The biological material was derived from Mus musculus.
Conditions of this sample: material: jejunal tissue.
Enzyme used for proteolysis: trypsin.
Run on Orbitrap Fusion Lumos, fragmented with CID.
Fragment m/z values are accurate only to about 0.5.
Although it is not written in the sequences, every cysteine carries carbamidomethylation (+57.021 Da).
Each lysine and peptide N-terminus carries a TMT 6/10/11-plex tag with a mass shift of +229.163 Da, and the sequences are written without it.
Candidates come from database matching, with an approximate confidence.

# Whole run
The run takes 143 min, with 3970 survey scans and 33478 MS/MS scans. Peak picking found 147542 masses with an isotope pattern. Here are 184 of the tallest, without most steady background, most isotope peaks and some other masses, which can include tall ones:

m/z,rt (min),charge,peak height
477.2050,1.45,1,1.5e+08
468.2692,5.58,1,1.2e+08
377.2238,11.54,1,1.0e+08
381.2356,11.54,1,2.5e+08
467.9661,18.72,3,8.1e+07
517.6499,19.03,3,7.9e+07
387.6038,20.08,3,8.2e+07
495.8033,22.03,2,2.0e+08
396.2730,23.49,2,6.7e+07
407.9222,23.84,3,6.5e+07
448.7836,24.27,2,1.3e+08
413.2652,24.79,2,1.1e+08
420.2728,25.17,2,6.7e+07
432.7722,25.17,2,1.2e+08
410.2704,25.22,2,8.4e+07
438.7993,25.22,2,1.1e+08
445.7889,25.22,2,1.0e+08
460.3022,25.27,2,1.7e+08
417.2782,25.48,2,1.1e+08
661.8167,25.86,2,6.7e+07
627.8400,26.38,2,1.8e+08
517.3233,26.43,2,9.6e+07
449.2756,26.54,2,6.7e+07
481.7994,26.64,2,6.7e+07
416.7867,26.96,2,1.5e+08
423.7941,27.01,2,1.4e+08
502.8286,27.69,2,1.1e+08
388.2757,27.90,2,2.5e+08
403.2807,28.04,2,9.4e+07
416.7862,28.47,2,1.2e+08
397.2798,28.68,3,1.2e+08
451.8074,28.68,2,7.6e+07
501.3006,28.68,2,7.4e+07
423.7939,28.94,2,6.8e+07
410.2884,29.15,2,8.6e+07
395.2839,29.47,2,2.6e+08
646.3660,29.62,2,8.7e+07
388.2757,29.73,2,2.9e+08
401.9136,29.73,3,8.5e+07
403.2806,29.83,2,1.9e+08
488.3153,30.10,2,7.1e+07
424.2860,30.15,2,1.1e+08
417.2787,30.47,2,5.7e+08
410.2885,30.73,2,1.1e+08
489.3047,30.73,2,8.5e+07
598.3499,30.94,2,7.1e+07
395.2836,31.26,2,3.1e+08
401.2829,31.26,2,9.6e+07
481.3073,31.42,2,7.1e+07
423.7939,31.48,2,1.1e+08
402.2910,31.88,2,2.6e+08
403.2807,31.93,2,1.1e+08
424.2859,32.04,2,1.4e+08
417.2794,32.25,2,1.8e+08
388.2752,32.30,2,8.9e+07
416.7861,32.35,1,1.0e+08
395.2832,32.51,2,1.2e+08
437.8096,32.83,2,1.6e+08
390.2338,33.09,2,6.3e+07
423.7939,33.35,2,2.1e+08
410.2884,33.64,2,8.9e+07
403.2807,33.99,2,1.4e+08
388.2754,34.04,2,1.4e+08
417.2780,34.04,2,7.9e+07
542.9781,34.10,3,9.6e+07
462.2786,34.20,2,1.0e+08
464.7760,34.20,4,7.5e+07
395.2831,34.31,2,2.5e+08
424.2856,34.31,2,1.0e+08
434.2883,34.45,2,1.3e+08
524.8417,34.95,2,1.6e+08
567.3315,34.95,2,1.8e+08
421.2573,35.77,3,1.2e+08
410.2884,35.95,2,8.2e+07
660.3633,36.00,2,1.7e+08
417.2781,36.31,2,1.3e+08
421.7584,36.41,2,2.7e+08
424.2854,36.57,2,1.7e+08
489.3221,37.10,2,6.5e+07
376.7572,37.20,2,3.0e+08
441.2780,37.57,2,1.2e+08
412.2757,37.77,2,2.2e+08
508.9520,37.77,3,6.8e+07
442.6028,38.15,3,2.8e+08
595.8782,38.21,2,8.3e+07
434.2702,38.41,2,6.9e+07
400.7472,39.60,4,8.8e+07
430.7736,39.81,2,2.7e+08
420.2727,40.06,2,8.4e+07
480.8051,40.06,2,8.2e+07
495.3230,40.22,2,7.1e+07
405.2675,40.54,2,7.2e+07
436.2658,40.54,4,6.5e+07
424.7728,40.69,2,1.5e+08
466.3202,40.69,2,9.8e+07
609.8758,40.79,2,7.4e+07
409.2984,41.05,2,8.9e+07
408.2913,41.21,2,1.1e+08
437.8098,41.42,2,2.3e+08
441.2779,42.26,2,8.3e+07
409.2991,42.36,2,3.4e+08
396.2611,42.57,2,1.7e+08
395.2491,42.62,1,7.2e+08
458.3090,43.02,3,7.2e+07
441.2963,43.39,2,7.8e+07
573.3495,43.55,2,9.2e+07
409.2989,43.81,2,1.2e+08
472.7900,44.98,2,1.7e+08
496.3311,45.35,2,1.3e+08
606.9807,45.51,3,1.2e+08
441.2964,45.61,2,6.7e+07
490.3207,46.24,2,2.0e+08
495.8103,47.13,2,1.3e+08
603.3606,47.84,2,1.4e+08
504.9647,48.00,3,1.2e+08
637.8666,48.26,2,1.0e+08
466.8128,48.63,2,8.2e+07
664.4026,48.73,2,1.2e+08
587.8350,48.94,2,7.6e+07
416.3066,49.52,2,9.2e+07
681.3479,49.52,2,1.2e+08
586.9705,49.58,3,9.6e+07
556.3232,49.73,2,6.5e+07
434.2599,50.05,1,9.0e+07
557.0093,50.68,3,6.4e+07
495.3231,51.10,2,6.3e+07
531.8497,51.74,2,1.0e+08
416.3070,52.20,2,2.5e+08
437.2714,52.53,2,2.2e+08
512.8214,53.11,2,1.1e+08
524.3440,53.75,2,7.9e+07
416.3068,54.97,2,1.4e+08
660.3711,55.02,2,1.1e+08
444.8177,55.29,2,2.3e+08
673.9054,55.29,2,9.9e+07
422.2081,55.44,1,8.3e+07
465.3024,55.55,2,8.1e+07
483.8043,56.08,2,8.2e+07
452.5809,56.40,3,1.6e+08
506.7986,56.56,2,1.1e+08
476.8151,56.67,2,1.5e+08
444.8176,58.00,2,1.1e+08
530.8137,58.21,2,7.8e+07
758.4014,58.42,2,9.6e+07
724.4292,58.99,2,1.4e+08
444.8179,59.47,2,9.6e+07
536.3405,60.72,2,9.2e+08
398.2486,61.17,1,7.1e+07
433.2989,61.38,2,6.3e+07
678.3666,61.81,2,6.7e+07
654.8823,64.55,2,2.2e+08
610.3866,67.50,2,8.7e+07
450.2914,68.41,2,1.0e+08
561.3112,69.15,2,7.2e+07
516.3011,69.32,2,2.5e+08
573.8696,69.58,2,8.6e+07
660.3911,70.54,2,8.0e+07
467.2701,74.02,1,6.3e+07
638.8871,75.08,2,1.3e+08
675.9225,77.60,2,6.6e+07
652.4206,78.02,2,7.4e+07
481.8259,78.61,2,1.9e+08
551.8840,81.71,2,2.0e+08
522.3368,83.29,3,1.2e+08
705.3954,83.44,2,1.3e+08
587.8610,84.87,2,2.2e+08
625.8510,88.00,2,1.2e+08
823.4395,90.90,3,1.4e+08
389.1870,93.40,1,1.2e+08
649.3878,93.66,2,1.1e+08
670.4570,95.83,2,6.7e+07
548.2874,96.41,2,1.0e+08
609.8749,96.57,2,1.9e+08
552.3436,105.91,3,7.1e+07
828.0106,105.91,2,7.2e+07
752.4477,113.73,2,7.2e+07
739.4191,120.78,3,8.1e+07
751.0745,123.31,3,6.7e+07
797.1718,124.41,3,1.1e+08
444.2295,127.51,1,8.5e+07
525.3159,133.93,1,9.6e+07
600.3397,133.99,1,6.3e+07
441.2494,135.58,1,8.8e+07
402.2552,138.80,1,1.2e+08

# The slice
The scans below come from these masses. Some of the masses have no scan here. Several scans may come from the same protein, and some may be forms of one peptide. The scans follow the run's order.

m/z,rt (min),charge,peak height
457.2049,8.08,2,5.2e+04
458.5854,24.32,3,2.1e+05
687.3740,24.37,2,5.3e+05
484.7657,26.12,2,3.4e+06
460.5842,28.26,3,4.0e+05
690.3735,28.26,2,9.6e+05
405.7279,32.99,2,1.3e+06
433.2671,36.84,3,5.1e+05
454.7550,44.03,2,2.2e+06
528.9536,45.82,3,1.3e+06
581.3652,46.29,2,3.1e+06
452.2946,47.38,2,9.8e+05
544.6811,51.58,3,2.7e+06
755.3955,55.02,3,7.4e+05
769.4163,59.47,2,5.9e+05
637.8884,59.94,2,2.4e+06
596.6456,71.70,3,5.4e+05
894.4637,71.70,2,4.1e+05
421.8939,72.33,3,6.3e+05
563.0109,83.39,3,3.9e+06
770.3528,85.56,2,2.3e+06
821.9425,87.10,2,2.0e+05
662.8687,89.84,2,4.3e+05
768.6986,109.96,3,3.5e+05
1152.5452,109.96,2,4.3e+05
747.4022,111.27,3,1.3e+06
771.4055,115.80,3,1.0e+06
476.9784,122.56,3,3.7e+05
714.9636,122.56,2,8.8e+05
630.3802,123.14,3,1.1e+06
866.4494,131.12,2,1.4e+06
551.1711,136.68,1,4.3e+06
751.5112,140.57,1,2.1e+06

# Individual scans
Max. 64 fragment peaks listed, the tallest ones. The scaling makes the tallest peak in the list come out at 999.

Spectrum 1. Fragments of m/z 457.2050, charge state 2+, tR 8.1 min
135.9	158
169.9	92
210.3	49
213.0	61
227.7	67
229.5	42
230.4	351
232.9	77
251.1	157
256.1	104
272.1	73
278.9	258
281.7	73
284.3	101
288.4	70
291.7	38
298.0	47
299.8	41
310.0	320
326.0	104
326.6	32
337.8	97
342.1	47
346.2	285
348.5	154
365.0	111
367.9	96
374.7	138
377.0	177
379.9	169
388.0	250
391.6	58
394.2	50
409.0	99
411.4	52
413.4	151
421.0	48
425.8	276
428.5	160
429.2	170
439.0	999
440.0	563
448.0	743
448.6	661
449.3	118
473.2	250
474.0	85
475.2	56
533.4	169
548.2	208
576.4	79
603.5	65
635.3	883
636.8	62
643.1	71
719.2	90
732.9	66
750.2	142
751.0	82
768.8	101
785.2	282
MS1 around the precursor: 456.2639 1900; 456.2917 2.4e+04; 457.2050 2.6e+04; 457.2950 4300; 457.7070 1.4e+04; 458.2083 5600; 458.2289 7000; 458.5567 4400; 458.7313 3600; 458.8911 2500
Interpretation: no peptide assigned

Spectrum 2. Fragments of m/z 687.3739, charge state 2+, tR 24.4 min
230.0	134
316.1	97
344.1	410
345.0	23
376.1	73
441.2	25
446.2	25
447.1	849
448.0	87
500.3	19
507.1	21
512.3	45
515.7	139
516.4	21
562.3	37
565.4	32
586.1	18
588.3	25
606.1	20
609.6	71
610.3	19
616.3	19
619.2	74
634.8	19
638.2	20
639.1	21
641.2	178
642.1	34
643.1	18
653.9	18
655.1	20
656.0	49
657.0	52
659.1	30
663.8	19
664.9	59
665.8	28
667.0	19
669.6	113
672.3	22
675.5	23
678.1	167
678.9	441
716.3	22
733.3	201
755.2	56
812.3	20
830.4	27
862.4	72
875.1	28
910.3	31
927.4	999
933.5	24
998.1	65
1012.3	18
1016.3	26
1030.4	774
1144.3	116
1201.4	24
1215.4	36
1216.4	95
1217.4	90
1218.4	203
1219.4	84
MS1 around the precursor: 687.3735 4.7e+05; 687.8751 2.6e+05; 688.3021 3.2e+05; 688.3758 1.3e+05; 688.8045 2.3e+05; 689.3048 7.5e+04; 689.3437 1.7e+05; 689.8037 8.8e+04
Interpretation: NPAENGDAK
Reliability: near certain, 99%
From: Non-histone chromosomal protein HMG-17 (Hmgn2, P09602)
Fragment assignments: 927.4 b7+, 447.1 y2+, 1030.4 y8+, 344.1 b1+, 733.3 y5+, 641.2 b4+, 678.1 precursor-H2O++, 515.7 y8++, 316.1 a1+, 448.0 y2+ isotope, 619.2 y4+, 376.1 y1+, 862.4 y6+, 755.2 b5+, 512.3 b3+, 562.3 y3+, 642.1 b4+ isotope, 910.3 b7-NH3+, 441.2 b2+, 716.3 y5-NH3+, 812.3 b6+

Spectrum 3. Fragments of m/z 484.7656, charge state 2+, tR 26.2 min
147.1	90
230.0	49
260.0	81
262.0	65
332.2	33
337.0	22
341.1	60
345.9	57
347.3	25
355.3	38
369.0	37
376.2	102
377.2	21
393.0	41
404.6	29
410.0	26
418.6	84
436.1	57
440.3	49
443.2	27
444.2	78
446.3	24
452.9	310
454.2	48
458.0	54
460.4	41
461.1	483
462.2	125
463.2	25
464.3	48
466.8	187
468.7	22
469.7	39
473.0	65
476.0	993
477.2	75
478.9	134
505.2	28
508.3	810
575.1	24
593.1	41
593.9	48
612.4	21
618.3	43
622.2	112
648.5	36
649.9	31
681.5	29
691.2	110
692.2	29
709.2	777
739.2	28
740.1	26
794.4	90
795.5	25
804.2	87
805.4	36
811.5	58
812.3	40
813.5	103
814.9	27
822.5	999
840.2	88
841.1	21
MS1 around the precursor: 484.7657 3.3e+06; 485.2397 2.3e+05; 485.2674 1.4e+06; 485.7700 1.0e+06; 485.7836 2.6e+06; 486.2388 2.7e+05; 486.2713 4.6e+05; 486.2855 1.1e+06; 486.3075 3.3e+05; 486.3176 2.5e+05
Interpretation: YTGASLQ
Reliability: very likely, 95%
From: Histone deacetylase 3 (Hdac3, O88895)
Fragment assignments: 822.5 b6+, 476.0 precursor-H2O++, 709.2 b5+, 622.2 b4+, 691.2 b5-H2O+, 147.1 y1+, 794.4 a6+, 804.2 b6-H2O+, 260.0 y2+, 393.0 b1+, 805.4 b6-H2O+ isotope, 692.2 b5-H2O+ isotope, 347.3 y3+

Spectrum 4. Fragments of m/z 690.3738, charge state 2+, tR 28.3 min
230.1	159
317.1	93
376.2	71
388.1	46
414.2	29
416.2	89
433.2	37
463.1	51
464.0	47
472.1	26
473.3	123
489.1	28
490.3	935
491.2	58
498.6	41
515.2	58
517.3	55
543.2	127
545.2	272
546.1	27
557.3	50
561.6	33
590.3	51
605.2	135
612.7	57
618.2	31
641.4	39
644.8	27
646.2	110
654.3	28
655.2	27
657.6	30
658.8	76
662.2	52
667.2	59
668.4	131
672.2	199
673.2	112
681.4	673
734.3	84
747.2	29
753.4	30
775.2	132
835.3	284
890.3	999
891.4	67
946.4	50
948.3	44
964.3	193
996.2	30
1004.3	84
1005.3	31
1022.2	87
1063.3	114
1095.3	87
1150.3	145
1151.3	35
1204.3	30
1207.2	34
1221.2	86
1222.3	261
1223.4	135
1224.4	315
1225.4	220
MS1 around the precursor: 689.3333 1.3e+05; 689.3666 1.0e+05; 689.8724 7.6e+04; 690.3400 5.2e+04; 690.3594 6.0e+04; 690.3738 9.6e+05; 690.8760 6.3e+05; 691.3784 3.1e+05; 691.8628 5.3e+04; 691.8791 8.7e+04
Interpretation: SVETEDNK
Reliability: near certain, 99%
From: Spectrin beta chain, non-erythrocytic 1 (Sptbn1, Q62261)
Fragment assignments: 890.3 b6+, 490.3 y2+, 681.4 precursor-H2O++, 835.3 y5+, 545.2 b3+, 964.3 y6+, 605.2 y3+, 775.2 b5+, 1063.3 y7+, 646.2 b4+, 317.1 b1+, 416.2 b2+, 1004.3 b7+, 734.3 y4+, 376.2 y1+, 891.4 b6+ isotope, 491.2 y2+ isotope, 517.3 a3+, 946.4 y6-H2O+, 388.1 a2+, 1005.3 b7+ isotope, 618.2 a4+, 546.1 b3+ isotope

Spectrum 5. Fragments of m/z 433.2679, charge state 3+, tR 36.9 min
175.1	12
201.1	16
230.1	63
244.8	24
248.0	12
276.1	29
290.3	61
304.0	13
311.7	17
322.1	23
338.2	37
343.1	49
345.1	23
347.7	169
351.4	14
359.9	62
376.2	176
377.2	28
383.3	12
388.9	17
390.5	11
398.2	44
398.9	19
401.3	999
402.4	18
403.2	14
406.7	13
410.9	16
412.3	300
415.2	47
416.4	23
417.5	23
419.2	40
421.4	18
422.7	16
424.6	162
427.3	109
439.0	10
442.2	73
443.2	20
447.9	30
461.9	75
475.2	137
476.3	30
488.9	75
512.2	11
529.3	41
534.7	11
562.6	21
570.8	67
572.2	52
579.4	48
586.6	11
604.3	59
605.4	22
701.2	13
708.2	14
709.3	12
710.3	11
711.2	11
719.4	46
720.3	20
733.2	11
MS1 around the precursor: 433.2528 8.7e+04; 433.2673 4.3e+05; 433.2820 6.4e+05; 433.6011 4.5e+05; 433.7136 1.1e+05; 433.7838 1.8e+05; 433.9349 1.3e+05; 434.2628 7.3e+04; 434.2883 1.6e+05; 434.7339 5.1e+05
Interpretation: IVHDEVK
Reliability: near certain, 99%
From: Proteasome subunit alpha type-3 (Psma3, O70435)
Fragment assignments: 412.3 b5++, 376.2 y1+, 347.7 b4++, 475.2 y2+, 427.3 precursor-H2O+++, 442.2 b2+, 604.3 y3+, 343.1 b1+, 719.4 y4+, 476.3 y2+ isotope, 377.2 y1+ isotope, 605.4 y3+ isotope, 443.2 b2+ isotope, 720.3 y4+ isotope

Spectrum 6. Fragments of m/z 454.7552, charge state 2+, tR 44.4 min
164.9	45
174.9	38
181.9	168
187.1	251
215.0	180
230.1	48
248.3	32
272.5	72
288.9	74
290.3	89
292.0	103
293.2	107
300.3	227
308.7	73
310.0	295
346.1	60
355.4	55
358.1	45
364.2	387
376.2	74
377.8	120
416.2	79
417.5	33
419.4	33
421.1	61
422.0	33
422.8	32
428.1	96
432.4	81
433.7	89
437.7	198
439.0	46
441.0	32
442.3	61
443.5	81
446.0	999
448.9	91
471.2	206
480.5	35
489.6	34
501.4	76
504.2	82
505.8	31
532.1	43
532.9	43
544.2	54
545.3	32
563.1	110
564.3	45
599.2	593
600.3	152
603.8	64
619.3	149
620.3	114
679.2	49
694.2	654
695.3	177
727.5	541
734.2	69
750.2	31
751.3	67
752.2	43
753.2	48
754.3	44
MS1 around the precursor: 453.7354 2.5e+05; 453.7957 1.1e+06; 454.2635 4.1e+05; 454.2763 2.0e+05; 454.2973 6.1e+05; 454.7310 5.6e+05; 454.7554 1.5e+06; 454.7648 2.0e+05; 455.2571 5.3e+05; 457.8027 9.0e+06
Interpretation: unidentified

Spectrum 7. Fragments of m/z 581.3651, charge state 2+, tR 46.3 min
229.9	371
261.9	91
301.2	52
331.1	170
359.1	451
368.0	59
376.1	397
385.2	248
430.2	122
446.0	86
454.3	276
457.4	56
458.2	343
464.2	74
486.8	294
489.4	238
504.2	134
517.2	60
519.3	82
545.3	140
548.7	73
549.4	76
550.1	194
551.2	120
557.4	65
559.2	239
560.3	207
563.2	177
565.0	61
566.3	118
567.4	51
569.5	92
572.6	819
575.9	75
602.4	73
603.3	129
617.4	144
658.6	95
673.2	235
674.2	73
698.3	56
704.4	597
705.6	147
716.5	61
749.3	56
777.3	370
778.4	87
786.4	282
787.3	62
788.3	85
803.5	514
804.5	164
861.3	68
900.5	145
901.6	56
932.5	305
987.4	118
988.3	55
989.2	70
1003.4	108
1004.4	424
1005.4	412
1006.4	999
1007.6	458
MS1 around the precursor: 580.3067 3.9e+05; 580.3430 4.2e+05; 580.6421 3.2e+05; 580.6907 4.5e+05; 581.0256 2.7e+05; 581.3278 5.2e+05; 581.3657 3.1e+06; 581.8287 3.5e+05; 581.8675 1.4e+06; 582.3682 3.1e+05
Interpretation: EVSGALK
Reliability: very likely, 90%
From: Olfactory receptor MOR283-8 (Or2ag12, Q8VF89)
Fragment assignments: 572.6 precursor-H2O++, 704.4 y5+, 803.5 y6+, 359.1 b1+, 376.1 y1+, 458.2 b2+, 786.4 b6+, 489.4 y2+, 673.2 b5+, 560.3 y3+, 331.1 a1+, 804.5 y6+ isotope, 617.4 y4+, 545.3 b3+, 430.2 a2+, 602.4 b4+, 674.2 b5+ isotope, 787.3 b6+ isotope, 517.2 a3+

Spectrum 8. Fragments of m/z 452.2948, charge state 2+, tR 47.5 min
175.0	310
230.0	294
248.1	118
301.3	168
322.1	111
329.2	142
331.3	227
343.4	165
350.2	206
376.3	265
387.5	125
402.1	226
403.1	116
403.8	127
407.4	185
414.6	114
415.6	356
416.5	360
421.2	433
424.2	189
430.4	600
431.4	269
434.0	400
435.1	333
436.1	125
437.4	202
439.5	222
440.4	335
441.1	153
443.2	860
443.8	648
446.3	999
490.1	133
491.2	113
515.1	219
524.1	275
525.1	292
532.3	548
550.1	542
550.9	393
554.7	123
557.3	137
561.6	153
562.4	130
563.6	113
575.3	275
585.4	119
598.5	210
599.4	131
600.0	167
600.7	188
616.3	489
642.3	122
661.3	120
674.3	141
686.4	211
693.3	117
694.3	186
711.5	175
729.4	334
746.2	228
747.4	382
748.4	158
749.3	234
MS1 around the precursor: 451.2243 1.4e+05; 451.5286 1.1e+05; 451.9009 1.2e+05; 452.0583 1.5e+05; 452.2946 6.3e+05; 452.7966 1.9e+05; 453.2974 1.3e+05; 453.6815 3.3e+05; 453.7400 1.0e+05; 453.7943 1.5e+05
Interpretation: no reliable match

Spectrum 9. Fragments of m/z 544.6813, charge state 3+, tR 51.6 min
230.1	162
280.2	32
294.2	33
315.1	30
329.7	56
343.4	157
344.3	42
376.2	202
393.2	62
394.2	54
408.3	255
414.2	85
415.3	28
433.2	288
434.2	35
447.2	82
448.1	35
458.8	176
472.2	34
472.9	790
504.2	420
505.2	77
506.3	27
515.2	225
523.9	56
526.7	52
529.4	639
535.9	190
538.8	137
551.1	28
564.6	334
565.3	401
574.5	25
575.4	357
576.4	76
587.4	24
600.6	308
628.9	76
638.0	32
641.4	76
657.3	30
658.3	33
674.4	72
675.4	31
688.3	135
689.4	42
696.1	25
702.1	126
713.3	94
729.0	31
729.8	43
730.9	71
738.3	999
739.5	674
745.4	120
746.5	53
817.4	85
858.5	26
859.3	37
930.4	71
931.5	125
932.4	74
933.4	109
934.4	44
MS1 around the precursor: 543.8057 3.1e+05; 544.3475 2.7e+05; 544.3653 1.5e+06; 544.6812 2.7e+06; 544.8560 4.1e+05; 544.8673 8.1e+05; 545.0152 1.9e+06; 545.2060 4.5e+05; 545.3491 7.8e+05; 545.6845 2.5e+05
Interpretation: KVEEIAAGK
Reliability: near certain, 99%
From: Large ribosomal subunit protein eL20 (Rpl18a, P62717)
Fragment assignments: 472.9 b4++, 529.4 b5++, 504.2 y3+, 565.3 b6++, 575.4 y4+, 600.6 b7++, 433.2 y2+, 408.3 b3++, 376.2 y1+, 538.8 precursor-H2O+++, 688.3 y5+, 817.4 y6+, 505.2 y3+ isotope, 628.9 b8++, 576.4 y4+ isotope, 689.4 y5+ isotope, 434.2 y2+ isotope, 587.4 b1+

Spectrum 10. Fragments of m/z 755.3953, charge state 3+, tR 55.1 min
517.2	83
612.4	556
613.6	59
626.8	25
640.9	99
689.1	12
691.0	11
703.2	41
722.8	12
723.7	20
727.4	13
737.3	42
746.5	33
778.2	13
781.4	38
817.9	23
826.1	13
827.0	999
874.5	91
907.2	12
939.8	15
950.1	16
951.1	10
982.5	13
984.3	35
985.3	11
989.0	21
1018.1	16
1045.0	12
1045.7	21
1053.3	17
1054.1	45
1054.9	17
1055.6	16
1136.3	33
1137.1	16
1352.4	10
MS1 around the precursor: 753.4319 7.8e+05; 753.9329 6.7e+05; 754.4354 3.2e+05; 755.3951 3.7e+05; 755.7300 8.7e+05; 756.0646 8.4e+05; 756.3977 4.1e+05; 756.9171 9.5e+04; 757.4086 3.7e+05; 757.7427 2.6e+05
Interpretation: ATDGEGYKPCDPQVIR
Reliability: near certain, 99%
From: Spectrin beta chain, non-erythrocytic 1 (Sptbn1, Q62261)
Fragment assignments: 827.0 b11++, 612.4 y5+, 640.9 b8++, 874.5 y13++, 517.2 b3+, 613.6 y5+ isotope, 703.2 b5+, 781.4 y11++, 984.3 y8+, 817.9 b11-H2O++, 1045.7 b15++, 989.0 b14++, 985.3 y8+ isotope

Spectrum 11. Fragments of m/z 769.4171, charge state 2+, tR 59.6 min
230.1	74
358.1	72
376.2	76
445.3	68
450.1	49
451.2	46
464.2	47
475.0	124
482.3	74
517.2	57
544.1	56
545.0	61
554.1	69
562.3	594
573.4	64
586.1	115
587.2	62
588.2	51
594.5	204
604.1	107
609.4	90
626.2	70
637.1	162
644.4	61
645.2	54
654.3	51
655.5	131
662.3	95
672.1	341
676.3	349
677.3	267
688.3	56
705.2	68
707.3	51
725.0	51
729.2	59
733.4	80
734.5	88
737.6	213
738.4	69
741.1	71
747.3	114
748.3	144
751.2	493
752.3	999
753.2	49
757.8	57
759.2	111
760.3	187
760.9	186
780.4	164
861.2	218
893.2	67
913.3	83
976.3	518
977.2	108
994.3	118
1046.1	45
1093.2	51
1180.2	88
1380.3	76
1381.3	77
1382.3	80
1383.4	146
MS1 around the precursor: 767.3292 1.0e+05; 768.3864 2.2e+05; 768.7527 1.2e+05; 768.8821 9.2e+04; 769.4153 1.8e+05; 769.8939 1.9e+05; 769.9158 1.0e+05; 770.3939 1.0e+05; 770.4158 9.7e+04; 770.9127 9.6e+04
Interpretation: QSVTTDDWK
Reliability: near certain, 99%
From: Leukotriene A-4 hydrolase (Lta4h, P24527)
Fragment assignments: 562.3 y2+, 976.3 b7+, 861.2 b6+, 760.3 precursor-H2O++, 994.3 y6+, 977.2 b7+ isotope, 376.2 y1+, 445.3 b2+, 893.2 y5+, 729.2 b5-NH3+

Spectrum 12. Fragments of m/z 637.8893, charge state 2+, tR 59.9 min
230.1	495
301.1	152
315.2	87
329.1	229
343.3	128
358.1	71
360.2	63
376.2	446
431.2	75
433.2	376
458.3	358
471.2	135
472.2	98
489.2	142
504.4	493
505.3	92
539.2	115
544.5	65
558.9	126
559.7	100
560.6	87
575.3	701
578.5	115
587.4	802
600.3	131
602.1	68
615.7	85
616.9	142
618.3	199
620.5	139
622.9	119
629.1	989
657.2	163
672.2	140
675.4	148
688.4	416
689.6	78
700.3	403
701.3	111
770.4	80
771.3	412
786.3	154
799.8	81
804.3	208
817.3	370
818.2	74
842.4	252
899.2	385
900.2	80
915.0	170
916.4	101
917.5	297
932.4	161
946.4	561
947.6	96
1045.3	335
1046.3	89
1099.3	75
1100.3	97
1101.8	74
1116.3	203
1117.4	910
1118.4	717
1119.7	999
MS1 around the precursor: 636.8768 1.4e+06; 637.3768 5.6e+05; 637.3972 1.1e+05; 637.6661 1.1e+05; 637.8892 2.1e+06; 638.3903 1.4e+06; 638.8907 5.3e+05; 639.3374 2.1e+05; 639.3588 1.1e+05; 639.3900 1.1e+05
Relative to scan 9, the neutral mass is about 357.26 Da lighter. The peaks in common include that scan's y1+, y2+, y3+, y4+, y5+ and y6+.
Interpretation: VEEIAAGK
Reliability: near certain, 99%
From: Large ribosomal subunit protein eL20 (Rpl18a, P62717)
Fragment assignments: 629.1 precursor-H2O++, 587.4 b3+, 575.3 y4+, 946.4 y7+, 504.4 y3+, 376.2 y1+, 688.4 y5+, 771.3 b5+, 700.3 b4+, 899.2 b7+, 433.2 y2+, 817.3 y6+, 458.3 b2+, 842.4 b6+, 329.1 b1+, 301.1 a1+, 701.3 b4+ isotope, 947.6 y7+ isotope, 505.3 y3+ isotope, 900.2 b7+ isotope, 818.2 y6+ isotope, 358.1 y1-H2O+

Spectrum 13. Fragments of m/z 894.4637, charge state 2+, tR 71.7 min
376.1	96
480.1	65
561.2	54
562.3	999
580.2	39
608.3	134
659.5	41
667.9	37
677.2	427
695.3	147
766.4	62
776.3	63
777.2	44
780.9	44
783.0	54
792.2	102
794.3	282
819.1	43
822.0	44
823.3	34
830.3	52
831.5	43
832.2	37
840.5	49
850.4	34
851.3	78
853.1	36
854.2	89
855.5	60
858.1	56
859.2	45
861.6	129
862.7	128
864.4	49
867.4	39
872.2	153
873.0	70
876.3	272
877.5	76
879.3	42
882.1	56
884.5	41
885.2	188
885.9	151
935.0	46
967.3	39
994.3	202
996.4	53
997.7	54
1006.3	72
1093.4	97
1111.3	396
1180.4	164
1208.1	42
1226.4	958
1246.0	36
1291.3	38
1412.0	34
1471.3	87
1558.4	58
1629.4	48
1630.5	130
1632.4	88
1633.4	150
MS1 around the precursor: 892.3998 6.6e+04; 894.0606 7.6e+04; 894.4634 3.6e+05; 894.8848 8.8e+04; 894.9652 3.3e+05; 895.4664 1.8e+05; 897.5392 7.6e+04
Compared with scan 11, this peptide measures about 250.09 Da heavier. Shared peaks include that scan's y1+, y2+ and y6+. Moved by the same mass: that scan's b2+ to 695.3 (b4+ here), b6+ to 1111.3 (b8+ here), b7+ to 1226.4 (b9+ here).
Interpretation: SYQSVTTDDWK
Reliability: near certain, 99%
From: Leukotriene A-4 hydrolase (Lta4h, P24527)
Fragment assignments: 562.3 y2+, 1226.4 b9+, 677.2 y3+, 1111.3 b8+, 794.3 b5+, 876.3 y5-NH3+, 994.3 y6+, 885.2 precursor-H2O++, 1180.4 y8+, 695.3 b4+, 608.3 b3+, 792.2 y4+, 1093.4 y7+, 376.1 y1+, 1471.3 y10+, 480.1 b2+, 776.3 b5-H2O+, 766.4 a5+, 996.4 b7+, 867.4 a6+, 580.2 a3+

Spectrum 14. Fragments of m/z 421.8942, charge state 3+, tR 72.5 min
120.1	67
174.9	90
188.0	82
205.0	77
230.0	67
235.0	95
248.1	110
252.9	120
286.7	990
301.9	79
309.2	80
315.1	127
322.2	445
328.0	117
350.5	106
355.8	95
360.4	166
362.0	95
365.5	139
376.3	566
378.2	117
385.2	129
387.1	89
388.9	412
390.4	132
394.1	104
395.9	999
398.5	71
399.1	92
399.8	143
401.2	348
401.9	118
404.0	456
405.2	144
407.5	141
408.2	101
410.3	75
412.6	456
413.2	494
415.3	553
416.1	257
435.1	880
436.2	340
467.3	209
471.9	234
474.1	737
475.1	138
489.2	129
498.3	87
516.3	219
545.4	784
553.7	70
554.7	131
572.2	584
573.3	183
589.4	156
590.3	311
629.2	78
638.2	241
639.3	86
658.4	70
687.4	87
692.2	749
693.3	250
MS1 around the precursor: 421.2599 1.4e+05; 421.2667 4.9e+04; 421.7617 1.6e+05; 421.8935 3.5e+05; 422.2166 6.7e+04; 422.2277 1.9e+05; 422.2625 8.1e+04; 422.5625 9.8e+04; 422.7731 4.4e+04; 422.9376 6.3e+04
Interpretation: EDAFHIFR
Reliability: near certain, 99%
From: Sodium/myo-inositol cotransporter 2 (Slc5a11, Q8K0E3)
Fragment assignments: 395.9 y6++, 286.7 y4++, 435.1 y3+, 545.4 b7++, 692.2 b4+, 474.1 b2+, 572.2 y4+, 415.3 b5++, 322.2 y2+, 436.2 y3+ isotope, 693.3 b4+ isotope, 471.9 b6++, 573.3 y4+ isotope, 360.4 y5++, 475.1 b2+ isotope, 174.9 y1+, 120.1 immonium F

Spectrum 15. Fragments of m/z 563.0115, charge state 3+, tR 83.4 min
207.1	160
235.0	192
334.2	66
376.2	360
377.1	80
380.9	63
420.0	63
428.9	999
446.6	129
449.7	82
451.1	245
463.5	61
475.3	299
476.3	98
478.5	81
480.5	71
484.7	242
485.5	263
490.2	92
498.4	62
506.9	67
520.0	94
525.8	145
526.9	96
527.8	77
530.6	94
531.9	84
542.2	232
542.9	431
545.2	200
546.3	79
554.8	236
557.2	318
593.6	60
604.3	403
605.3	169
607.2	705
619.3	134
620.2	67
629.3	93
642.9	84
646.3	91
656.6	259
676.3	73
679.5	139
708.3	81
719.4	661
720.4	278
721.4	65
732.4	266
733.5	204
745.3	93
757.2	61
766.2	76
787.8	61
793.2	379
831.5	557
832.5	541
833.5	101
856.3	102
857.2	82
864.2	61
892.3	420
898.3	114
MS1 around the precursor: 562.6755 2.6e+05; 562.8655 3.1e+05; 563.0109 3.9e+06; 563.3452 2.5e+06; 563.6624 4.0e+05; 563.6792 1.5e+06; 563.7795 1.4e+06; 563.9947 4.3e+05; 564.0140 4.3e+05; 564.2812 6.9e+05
Against scan 5, this peptide measures about 389.23 Da heavier. Shared peaks include that scan's y1+, y2+, y3+ and y4+. Shifted by that mass, divided by the ion's charge: that scan's b1+ to 732.4 (b4+ here), b2+ to 831.5 (b5+ here), b4++ to 542.2 (b7++ here), b5++ to 607.2 (b8++ here).
Interpretation: IIYIVHDEVK
Reliability: near certain, 99%
From: Proteasome subunit alpha type-3 (Psma3, O70435)
Fragment assignments: 428.9 y5++, 607.2 b8++, 719.4 y4+, 831.5 b5+, 604.3 y3+, 376.2 y1+, 557.2 precursor-H2O+++, 475.3 y2+, 720.4 y4+ isotope, 732.4 b4+, 656.6 b9++, 484.7 b6++, 542.2 b7++, 605.3 y3+ isotope, 619.3 b3+, 856.3 y5+, 476.3 y2+ isotope, 478.5 y6++, 377.1 y1+ isotope, 620.2 b3+ isotope

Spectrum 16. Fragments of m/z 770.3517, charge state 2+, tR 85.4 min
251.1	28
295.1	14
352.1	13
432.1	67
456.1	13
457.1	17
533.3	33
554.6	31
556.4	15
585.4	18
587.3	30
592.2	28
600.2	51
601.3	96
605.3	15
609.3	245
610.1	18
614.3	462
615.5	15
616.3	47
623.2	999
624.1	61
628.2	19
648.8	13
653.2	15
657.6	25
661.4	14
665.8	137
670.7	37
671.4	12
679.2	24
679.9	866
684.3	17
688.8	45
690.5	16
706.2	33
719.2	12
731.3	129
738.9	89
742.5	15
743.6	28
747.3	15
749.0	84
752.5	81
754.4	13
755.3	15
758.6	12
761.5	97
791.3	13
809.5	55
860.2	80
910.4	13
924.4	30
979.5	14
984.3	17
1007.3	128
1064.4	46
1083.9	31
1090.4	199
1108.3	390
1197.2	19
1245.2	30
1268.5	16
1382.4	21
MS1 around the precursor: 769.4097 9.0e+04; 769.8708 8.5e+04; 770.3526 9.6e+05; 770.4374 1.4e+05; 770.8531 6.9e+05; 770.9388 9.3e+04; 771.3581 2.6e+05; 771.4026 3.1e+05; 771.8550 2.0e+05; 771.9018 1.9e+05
Interpretation: no confident match

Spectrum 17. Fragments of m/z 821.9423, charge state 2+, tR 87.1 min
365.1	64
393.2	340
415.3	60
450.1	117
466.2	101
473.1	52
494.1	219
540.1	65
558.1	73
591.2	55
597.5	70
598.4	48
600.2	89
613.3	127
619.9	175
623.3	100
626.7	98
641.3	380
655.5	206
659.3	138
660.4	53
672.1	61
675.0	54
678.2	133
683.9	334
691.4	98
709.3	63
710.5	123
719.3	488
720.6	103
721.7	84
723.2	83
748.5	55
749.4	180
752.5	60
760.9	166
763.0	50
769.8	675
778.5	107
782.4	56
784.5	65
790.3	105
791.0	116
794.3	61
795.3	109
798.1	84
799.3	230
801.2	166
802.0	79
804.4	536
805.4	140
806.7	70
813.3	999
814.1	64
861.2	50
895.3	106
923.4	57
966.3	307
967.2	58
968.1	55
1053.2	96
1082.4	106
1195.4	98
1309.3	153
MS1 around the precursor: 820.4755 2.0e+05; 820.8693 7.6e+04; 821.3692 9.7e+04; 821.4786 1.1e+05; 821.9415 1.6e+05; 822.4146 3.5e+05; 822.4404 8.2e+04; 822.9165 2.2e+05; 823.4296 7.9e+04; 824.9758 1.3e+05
Interpretation: none found

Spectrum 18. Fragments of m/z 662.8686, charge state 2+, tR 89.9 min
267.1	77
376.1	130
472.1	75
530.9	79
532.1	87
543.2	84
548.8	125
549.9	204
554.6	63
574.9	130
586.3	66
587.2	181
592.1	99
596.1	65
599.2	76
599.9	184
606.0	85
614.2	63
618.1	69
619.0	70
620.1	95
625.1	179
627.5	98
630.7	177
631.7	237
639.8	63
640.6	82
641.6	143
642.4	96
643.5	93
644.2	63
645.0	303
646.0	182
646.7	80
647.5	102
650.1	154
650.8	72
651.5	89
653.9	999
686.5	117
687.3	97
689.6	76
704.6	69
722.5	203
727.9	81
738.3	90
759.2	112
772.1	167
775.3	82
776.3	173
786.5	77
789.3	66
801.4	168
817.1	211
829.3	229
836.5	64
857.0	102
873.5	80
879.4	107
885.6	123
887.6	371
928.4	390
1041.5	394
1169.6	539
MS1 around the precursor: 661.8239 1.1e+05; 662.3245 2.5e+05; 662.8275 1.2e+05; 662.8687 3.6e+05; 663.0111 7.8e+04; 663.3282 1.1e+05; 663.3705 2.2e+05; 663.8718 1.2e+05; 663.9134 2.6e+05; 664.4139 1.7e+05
Interpretation: LEDLEVIQH
Reliability: near certain, 99%
From: Spectrin beta chain, non-erythrocytic 1 (Sptbn1, Q62261)
Fragment assignments: 653.9 precursor-H2O++, 1169.6 b8+, 1041.5 b7+, 928.4 b6+, 829.3 b5+, 587.2 b3+, 738.3 y6+, 267.1 y2-NH3+, 472.1 b2+

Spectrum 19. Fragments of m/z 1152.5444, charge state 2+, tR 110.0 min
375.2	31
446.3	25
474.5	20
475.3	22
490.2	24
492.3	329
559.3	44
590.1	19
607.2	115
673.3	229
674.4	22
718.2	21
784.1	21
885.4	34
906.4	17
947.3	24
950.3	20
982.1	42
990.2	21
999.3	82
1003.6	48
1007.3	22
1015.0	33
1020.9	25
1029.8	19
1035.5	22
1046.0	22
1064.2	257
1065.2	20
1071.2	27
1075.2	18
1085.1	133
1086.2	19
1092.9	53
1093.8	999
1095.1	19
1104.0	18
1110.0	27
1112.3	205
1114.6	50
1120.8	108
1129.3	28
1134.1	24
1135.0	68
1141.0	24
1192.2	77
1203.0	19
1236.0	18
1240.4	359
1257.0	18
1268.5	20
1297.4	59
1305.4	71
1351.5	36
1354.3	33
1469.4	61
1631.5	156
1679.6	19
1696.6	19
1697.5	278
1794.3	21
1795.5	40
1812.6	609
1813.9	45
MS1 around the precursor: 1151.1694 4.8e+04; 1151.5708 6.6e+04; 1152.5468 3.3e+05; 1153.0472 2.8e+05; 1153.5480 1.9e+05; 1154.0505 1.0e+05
Interpretation: TDLNPDNLQGGDDLDPNYV
Reliability: near certain, 99%
From: Creatine kinase B-type (Ckb, Q04447)
Fragment assignments: 1812.6 b15+, 1240.4 b9+, 1697.5 b14+, 1064.2 y10+, 673.3 b4+, 1112.3 b8+, 1631.5 y15+, 607.2 y5+, 999.3 b7+, 1192.2 y11+, 1305.4 y12+, 1469.4 b12+, 1297.4 b10+, 559.3 b3+, 982.1 b7-NH3+, 1795.5 b15-NH3+, 885.4 b6+, 674.4 b4+ isotope, 990.2 y9-NH3+, 1065.2 y10+ isotope, 1679.6 b14-H2O+

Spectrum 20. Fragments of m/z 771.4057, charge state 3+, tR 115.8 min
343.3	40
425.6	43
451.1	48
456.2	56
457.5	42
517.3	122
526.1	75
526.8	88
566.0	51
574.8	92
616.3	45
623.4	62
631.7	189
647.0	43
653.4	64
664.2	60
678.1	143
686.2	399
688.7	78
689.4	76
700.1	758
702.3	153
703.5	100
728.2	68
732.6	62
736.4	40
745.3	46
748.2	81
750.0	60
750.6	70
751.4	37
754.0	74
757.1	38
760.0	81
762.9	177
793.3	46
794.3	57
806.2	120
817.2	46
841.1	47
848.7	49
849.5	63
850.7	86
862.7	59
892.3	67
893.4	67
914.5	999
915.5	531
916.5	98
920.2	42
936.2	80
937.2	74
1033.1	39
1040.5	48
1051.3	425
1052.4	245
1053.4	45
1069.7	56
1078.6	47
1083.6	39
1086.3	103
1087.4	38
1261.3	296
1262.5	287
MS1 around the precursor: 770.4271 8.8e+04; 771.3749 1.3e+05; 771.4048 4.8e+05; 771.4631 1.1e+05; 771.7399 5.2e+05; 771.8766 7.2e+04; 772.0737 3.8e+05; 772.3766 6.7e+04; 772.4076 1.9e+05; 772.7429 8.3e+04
Interpretation: GEFTWSNPLHPDIFPGLR
Reliability: near certain, 98%
From: Sphingosine-1-phosphate lyase 1 (Sgpl1, Q8R0X7)
Fragment assignments: 914.5 y8+, 700.1 b10++, 915.5 y8+ isotope, 1051.3 b7+ or y9+, 1261.3 b9+ or y11+, 631.7 y11++ or b9++, 702.3 y6+, 806.2 b12++, 574.8 b8++, 748.2 b11++, 664.2 b4+, 817.2 y7+

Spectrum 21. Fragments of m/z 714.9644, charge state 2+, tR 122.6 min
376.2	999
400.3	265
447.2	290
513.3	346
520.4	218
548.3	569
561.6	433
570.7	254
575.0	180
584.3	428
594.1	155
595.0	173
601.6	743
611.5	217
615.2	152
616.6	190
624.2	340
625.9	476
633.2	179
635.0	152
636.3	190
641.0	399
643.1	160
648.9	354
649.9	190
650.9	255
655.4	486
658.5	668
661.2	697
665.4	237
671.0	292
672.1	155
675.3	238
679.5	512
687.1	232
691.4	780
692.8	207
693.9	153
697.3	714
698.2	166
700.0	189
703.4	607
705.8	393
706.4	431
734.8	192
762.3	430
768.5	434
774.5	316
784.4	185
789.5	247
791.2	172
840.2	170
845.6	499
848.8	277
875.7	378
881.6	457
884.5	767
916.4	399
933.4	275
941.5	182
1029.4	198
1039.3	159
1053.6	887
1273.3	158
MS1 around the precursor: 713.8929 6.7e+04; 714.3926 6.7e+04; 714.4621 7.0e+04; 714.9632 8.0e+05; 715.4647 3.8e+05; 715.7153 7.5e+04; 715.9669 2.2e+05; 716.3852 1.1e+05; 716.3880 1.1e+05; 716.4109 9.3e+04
Interpretation: GLLAAILGDK
Reliability: near certain, 99%
From: NADH dehydrogenase [ubiquinone] 1 alpha subcomplex subunit 10, mitochondrial (Ndufa10, Q99LC3)
Fragment assignments: 376.2 y1+, 1053.6 b9+, 661.2 y4+, 548.3 y3+, 845.6 y6+, 655.4 b5+, 881.6 b7+, 768.5 b6+, 584.3 b4+, 916.4 y7+, 705.8 precursor-H2O++, 513.3 b3+, 774.5 y5+, 400.3 b2+, 1029.4 y8+

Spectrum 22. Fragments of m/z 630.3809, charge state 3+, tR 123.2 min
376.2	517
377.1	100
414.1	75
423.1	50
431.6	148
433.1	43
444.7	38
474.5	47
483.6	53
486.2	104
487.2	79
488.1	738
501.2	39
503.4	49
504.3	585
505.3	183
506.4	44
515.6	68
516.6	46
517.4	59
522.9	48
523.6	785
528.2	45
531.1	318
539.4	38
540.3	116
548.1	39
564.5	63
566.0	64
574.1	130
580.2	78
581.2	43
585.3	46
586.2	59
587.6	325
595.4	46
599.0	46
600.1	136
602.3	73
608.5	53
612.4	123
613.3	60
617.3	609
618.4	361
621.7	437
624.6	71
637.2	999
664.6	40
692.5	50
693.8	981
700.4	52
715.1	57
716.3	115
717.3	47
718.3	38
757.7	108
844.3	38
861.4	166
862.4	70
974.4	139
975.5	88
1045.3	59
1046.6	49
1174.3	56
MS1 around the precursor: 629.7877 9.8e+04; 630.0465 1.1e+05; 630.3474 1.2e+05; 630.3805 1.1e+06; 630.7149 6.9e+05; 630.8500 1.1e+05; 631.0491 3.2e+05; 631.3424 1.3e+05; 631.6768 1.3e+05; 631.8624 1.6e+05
Interpretation: QLNEFLAQVLQK
Reliability: near certain, 99%
From: Leukotriene A-4 hydrolase (Lta4h, P24527)
Fragment assignments: 637.2 b9++, 693.8 b10++, 523.6 b7++, 488.1 b6++, 617.3 y3+, 504.3 y2+, 376.2 y1+, 587.6 b8++, 505.3 y2+ isotope, 861.4 b5+, 974.4 b6+, 716.3 y4+, 757.7 b11++ or y11-H2O++, 486.2 y2-H2O+, 377.1 y1+ isotope, 975.5 b6+ isotope, 862.4 b5+ isotope, 717.3 y4+ isotope, 585.3 b3+

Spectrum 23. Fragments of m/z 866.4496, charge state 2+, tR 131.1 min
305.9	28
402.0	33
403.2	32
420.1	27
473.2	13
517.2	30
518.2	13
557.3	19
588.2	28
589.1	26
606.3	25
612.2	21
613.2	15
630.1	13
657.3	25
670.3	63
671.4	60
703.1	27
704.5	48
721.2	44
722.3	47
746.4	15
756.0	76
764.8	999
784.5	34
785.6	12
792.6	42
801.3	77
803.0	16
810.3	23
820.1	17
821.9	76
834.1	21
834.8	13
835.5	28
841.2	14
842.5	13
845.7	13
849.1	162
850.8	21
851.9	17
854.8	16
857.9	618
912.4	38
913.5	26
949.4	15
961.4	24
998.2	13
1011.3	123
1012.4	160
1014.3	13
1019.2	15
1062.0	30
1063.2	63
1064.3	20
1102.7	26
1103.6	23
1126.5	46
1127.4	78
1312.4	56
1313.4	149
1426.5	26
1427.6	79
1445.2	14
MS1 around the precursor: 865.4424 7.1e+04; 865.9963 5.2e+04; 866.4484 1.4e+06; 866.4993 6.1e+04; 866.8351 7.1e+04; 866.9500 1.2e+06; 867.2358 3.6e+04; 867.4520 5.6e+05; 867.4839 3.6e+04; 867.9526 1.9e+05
Interpretation: VDLLNQVDWNTW
Reliability: near certain, 99%
From: Leukotriene A-4 hydrolase (Lta4h, P24527)
Fragment assignments: 1011.3 b7+, 670.3 b4+, 1126.5 b8+, 721.2 y5+, 912.4 b6+, 402.0 y3-H2O+, 305.9 y2+, 420.1 y3+, 703.1 y5-H2O+, 1426.5 b10+, 913.5 b6+ isotope

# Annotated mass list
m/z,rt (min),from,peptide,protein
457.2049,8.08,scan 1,unknown,-
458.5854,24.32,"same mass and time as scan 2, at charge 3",NPAENGDAK,Hmgn2
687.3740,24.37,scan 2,NPAENGDAK,Hmgn2
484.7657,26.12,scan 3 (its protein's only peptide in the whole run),YTGASLQ,Hdac3 (rests on one peptide)
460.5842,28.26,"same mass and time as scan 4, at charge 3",SVETEDNK,Sptbn1
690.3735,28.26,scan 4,SVETEDNK,Sptbn1
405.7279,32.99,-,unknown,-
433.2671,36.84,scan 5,IVHDEVK,Psma3
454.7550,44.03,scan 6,unknown,-
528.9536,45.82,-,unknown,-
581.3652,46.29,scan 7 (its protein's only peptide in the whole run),EVSGALK,Or2ag12 (rests on one peptide)
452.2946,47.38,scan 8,unknown,-
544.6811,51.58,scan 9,KVEEIAAGK,Rpl18a
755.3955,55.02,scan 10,ATDGEGYKPCDPQVIR,Sptbn1
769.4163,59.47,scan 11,QSVTTDDWK,Lta4h
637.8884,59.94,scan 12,VEEIAAGK,Rpl18a
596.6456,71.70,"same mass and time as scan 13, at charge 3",SYQSVTTDDWK,Lta4h
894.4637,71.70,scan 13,SYQSVTTDDWK,Lta4h
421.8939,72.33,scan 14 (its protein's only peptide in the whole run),EDAFHIFR,Slc5a11 (rests on one peptide)
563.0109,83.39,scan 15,IIYIVHDEVK,Psma3
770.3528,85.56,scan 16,unknown,-
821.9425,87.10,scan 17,unknown,-
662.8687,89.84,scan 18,LEDLEVIQH,Sptbn1
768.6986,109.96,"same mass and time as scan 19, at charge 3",TDLNPDNLQGGDDLDPNYV,Ckb
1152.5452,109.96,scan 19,TDLNPDNLQGGDDLDPNYV,Ckb
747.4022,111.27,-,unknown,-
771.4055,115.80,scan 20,GEFTWSNPLHPDIFPGLR,Sgpl1
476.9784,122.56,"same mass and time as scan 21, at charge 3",GLLAAILGDK,Ndufa10
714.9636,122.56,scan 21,GLLAAILGDK,Ndufa10
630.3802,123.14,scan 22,QLNEFLAQVLQK,Lta4h
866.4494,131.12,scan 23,VDLLNQVDWNTW,Lta4h
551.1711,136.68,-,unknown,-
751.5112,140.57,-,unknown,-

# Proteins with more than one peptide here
- Scans 4, 10 and 18: 3 peptides of Spectrin beta chain, non-erythrocytic 1 (Sptbn1, Q62261). These scans cover residues 163-170, 595-610 and 881-889 of its 2363 residues.
- Scans 5 and 15: 2 peptides of Proteasome subunit alpha type-3 (Psma3, O70435). These scans cover residues 197-206 of its 255 residues.
- Scans 9 and 12: 2 peptides of Large ribosomal subunit protein eL20 (Rpl18a, P62717). These scans cover residues 128-136 of its 176 residues.
- Scans 11, 13, 22 and 23: 4 peptides of Leukotriene A-4 hydrolase (Lta4h, P24527). These scans cover residues 416-426, 437-448 and 499-510 of its 611 residues.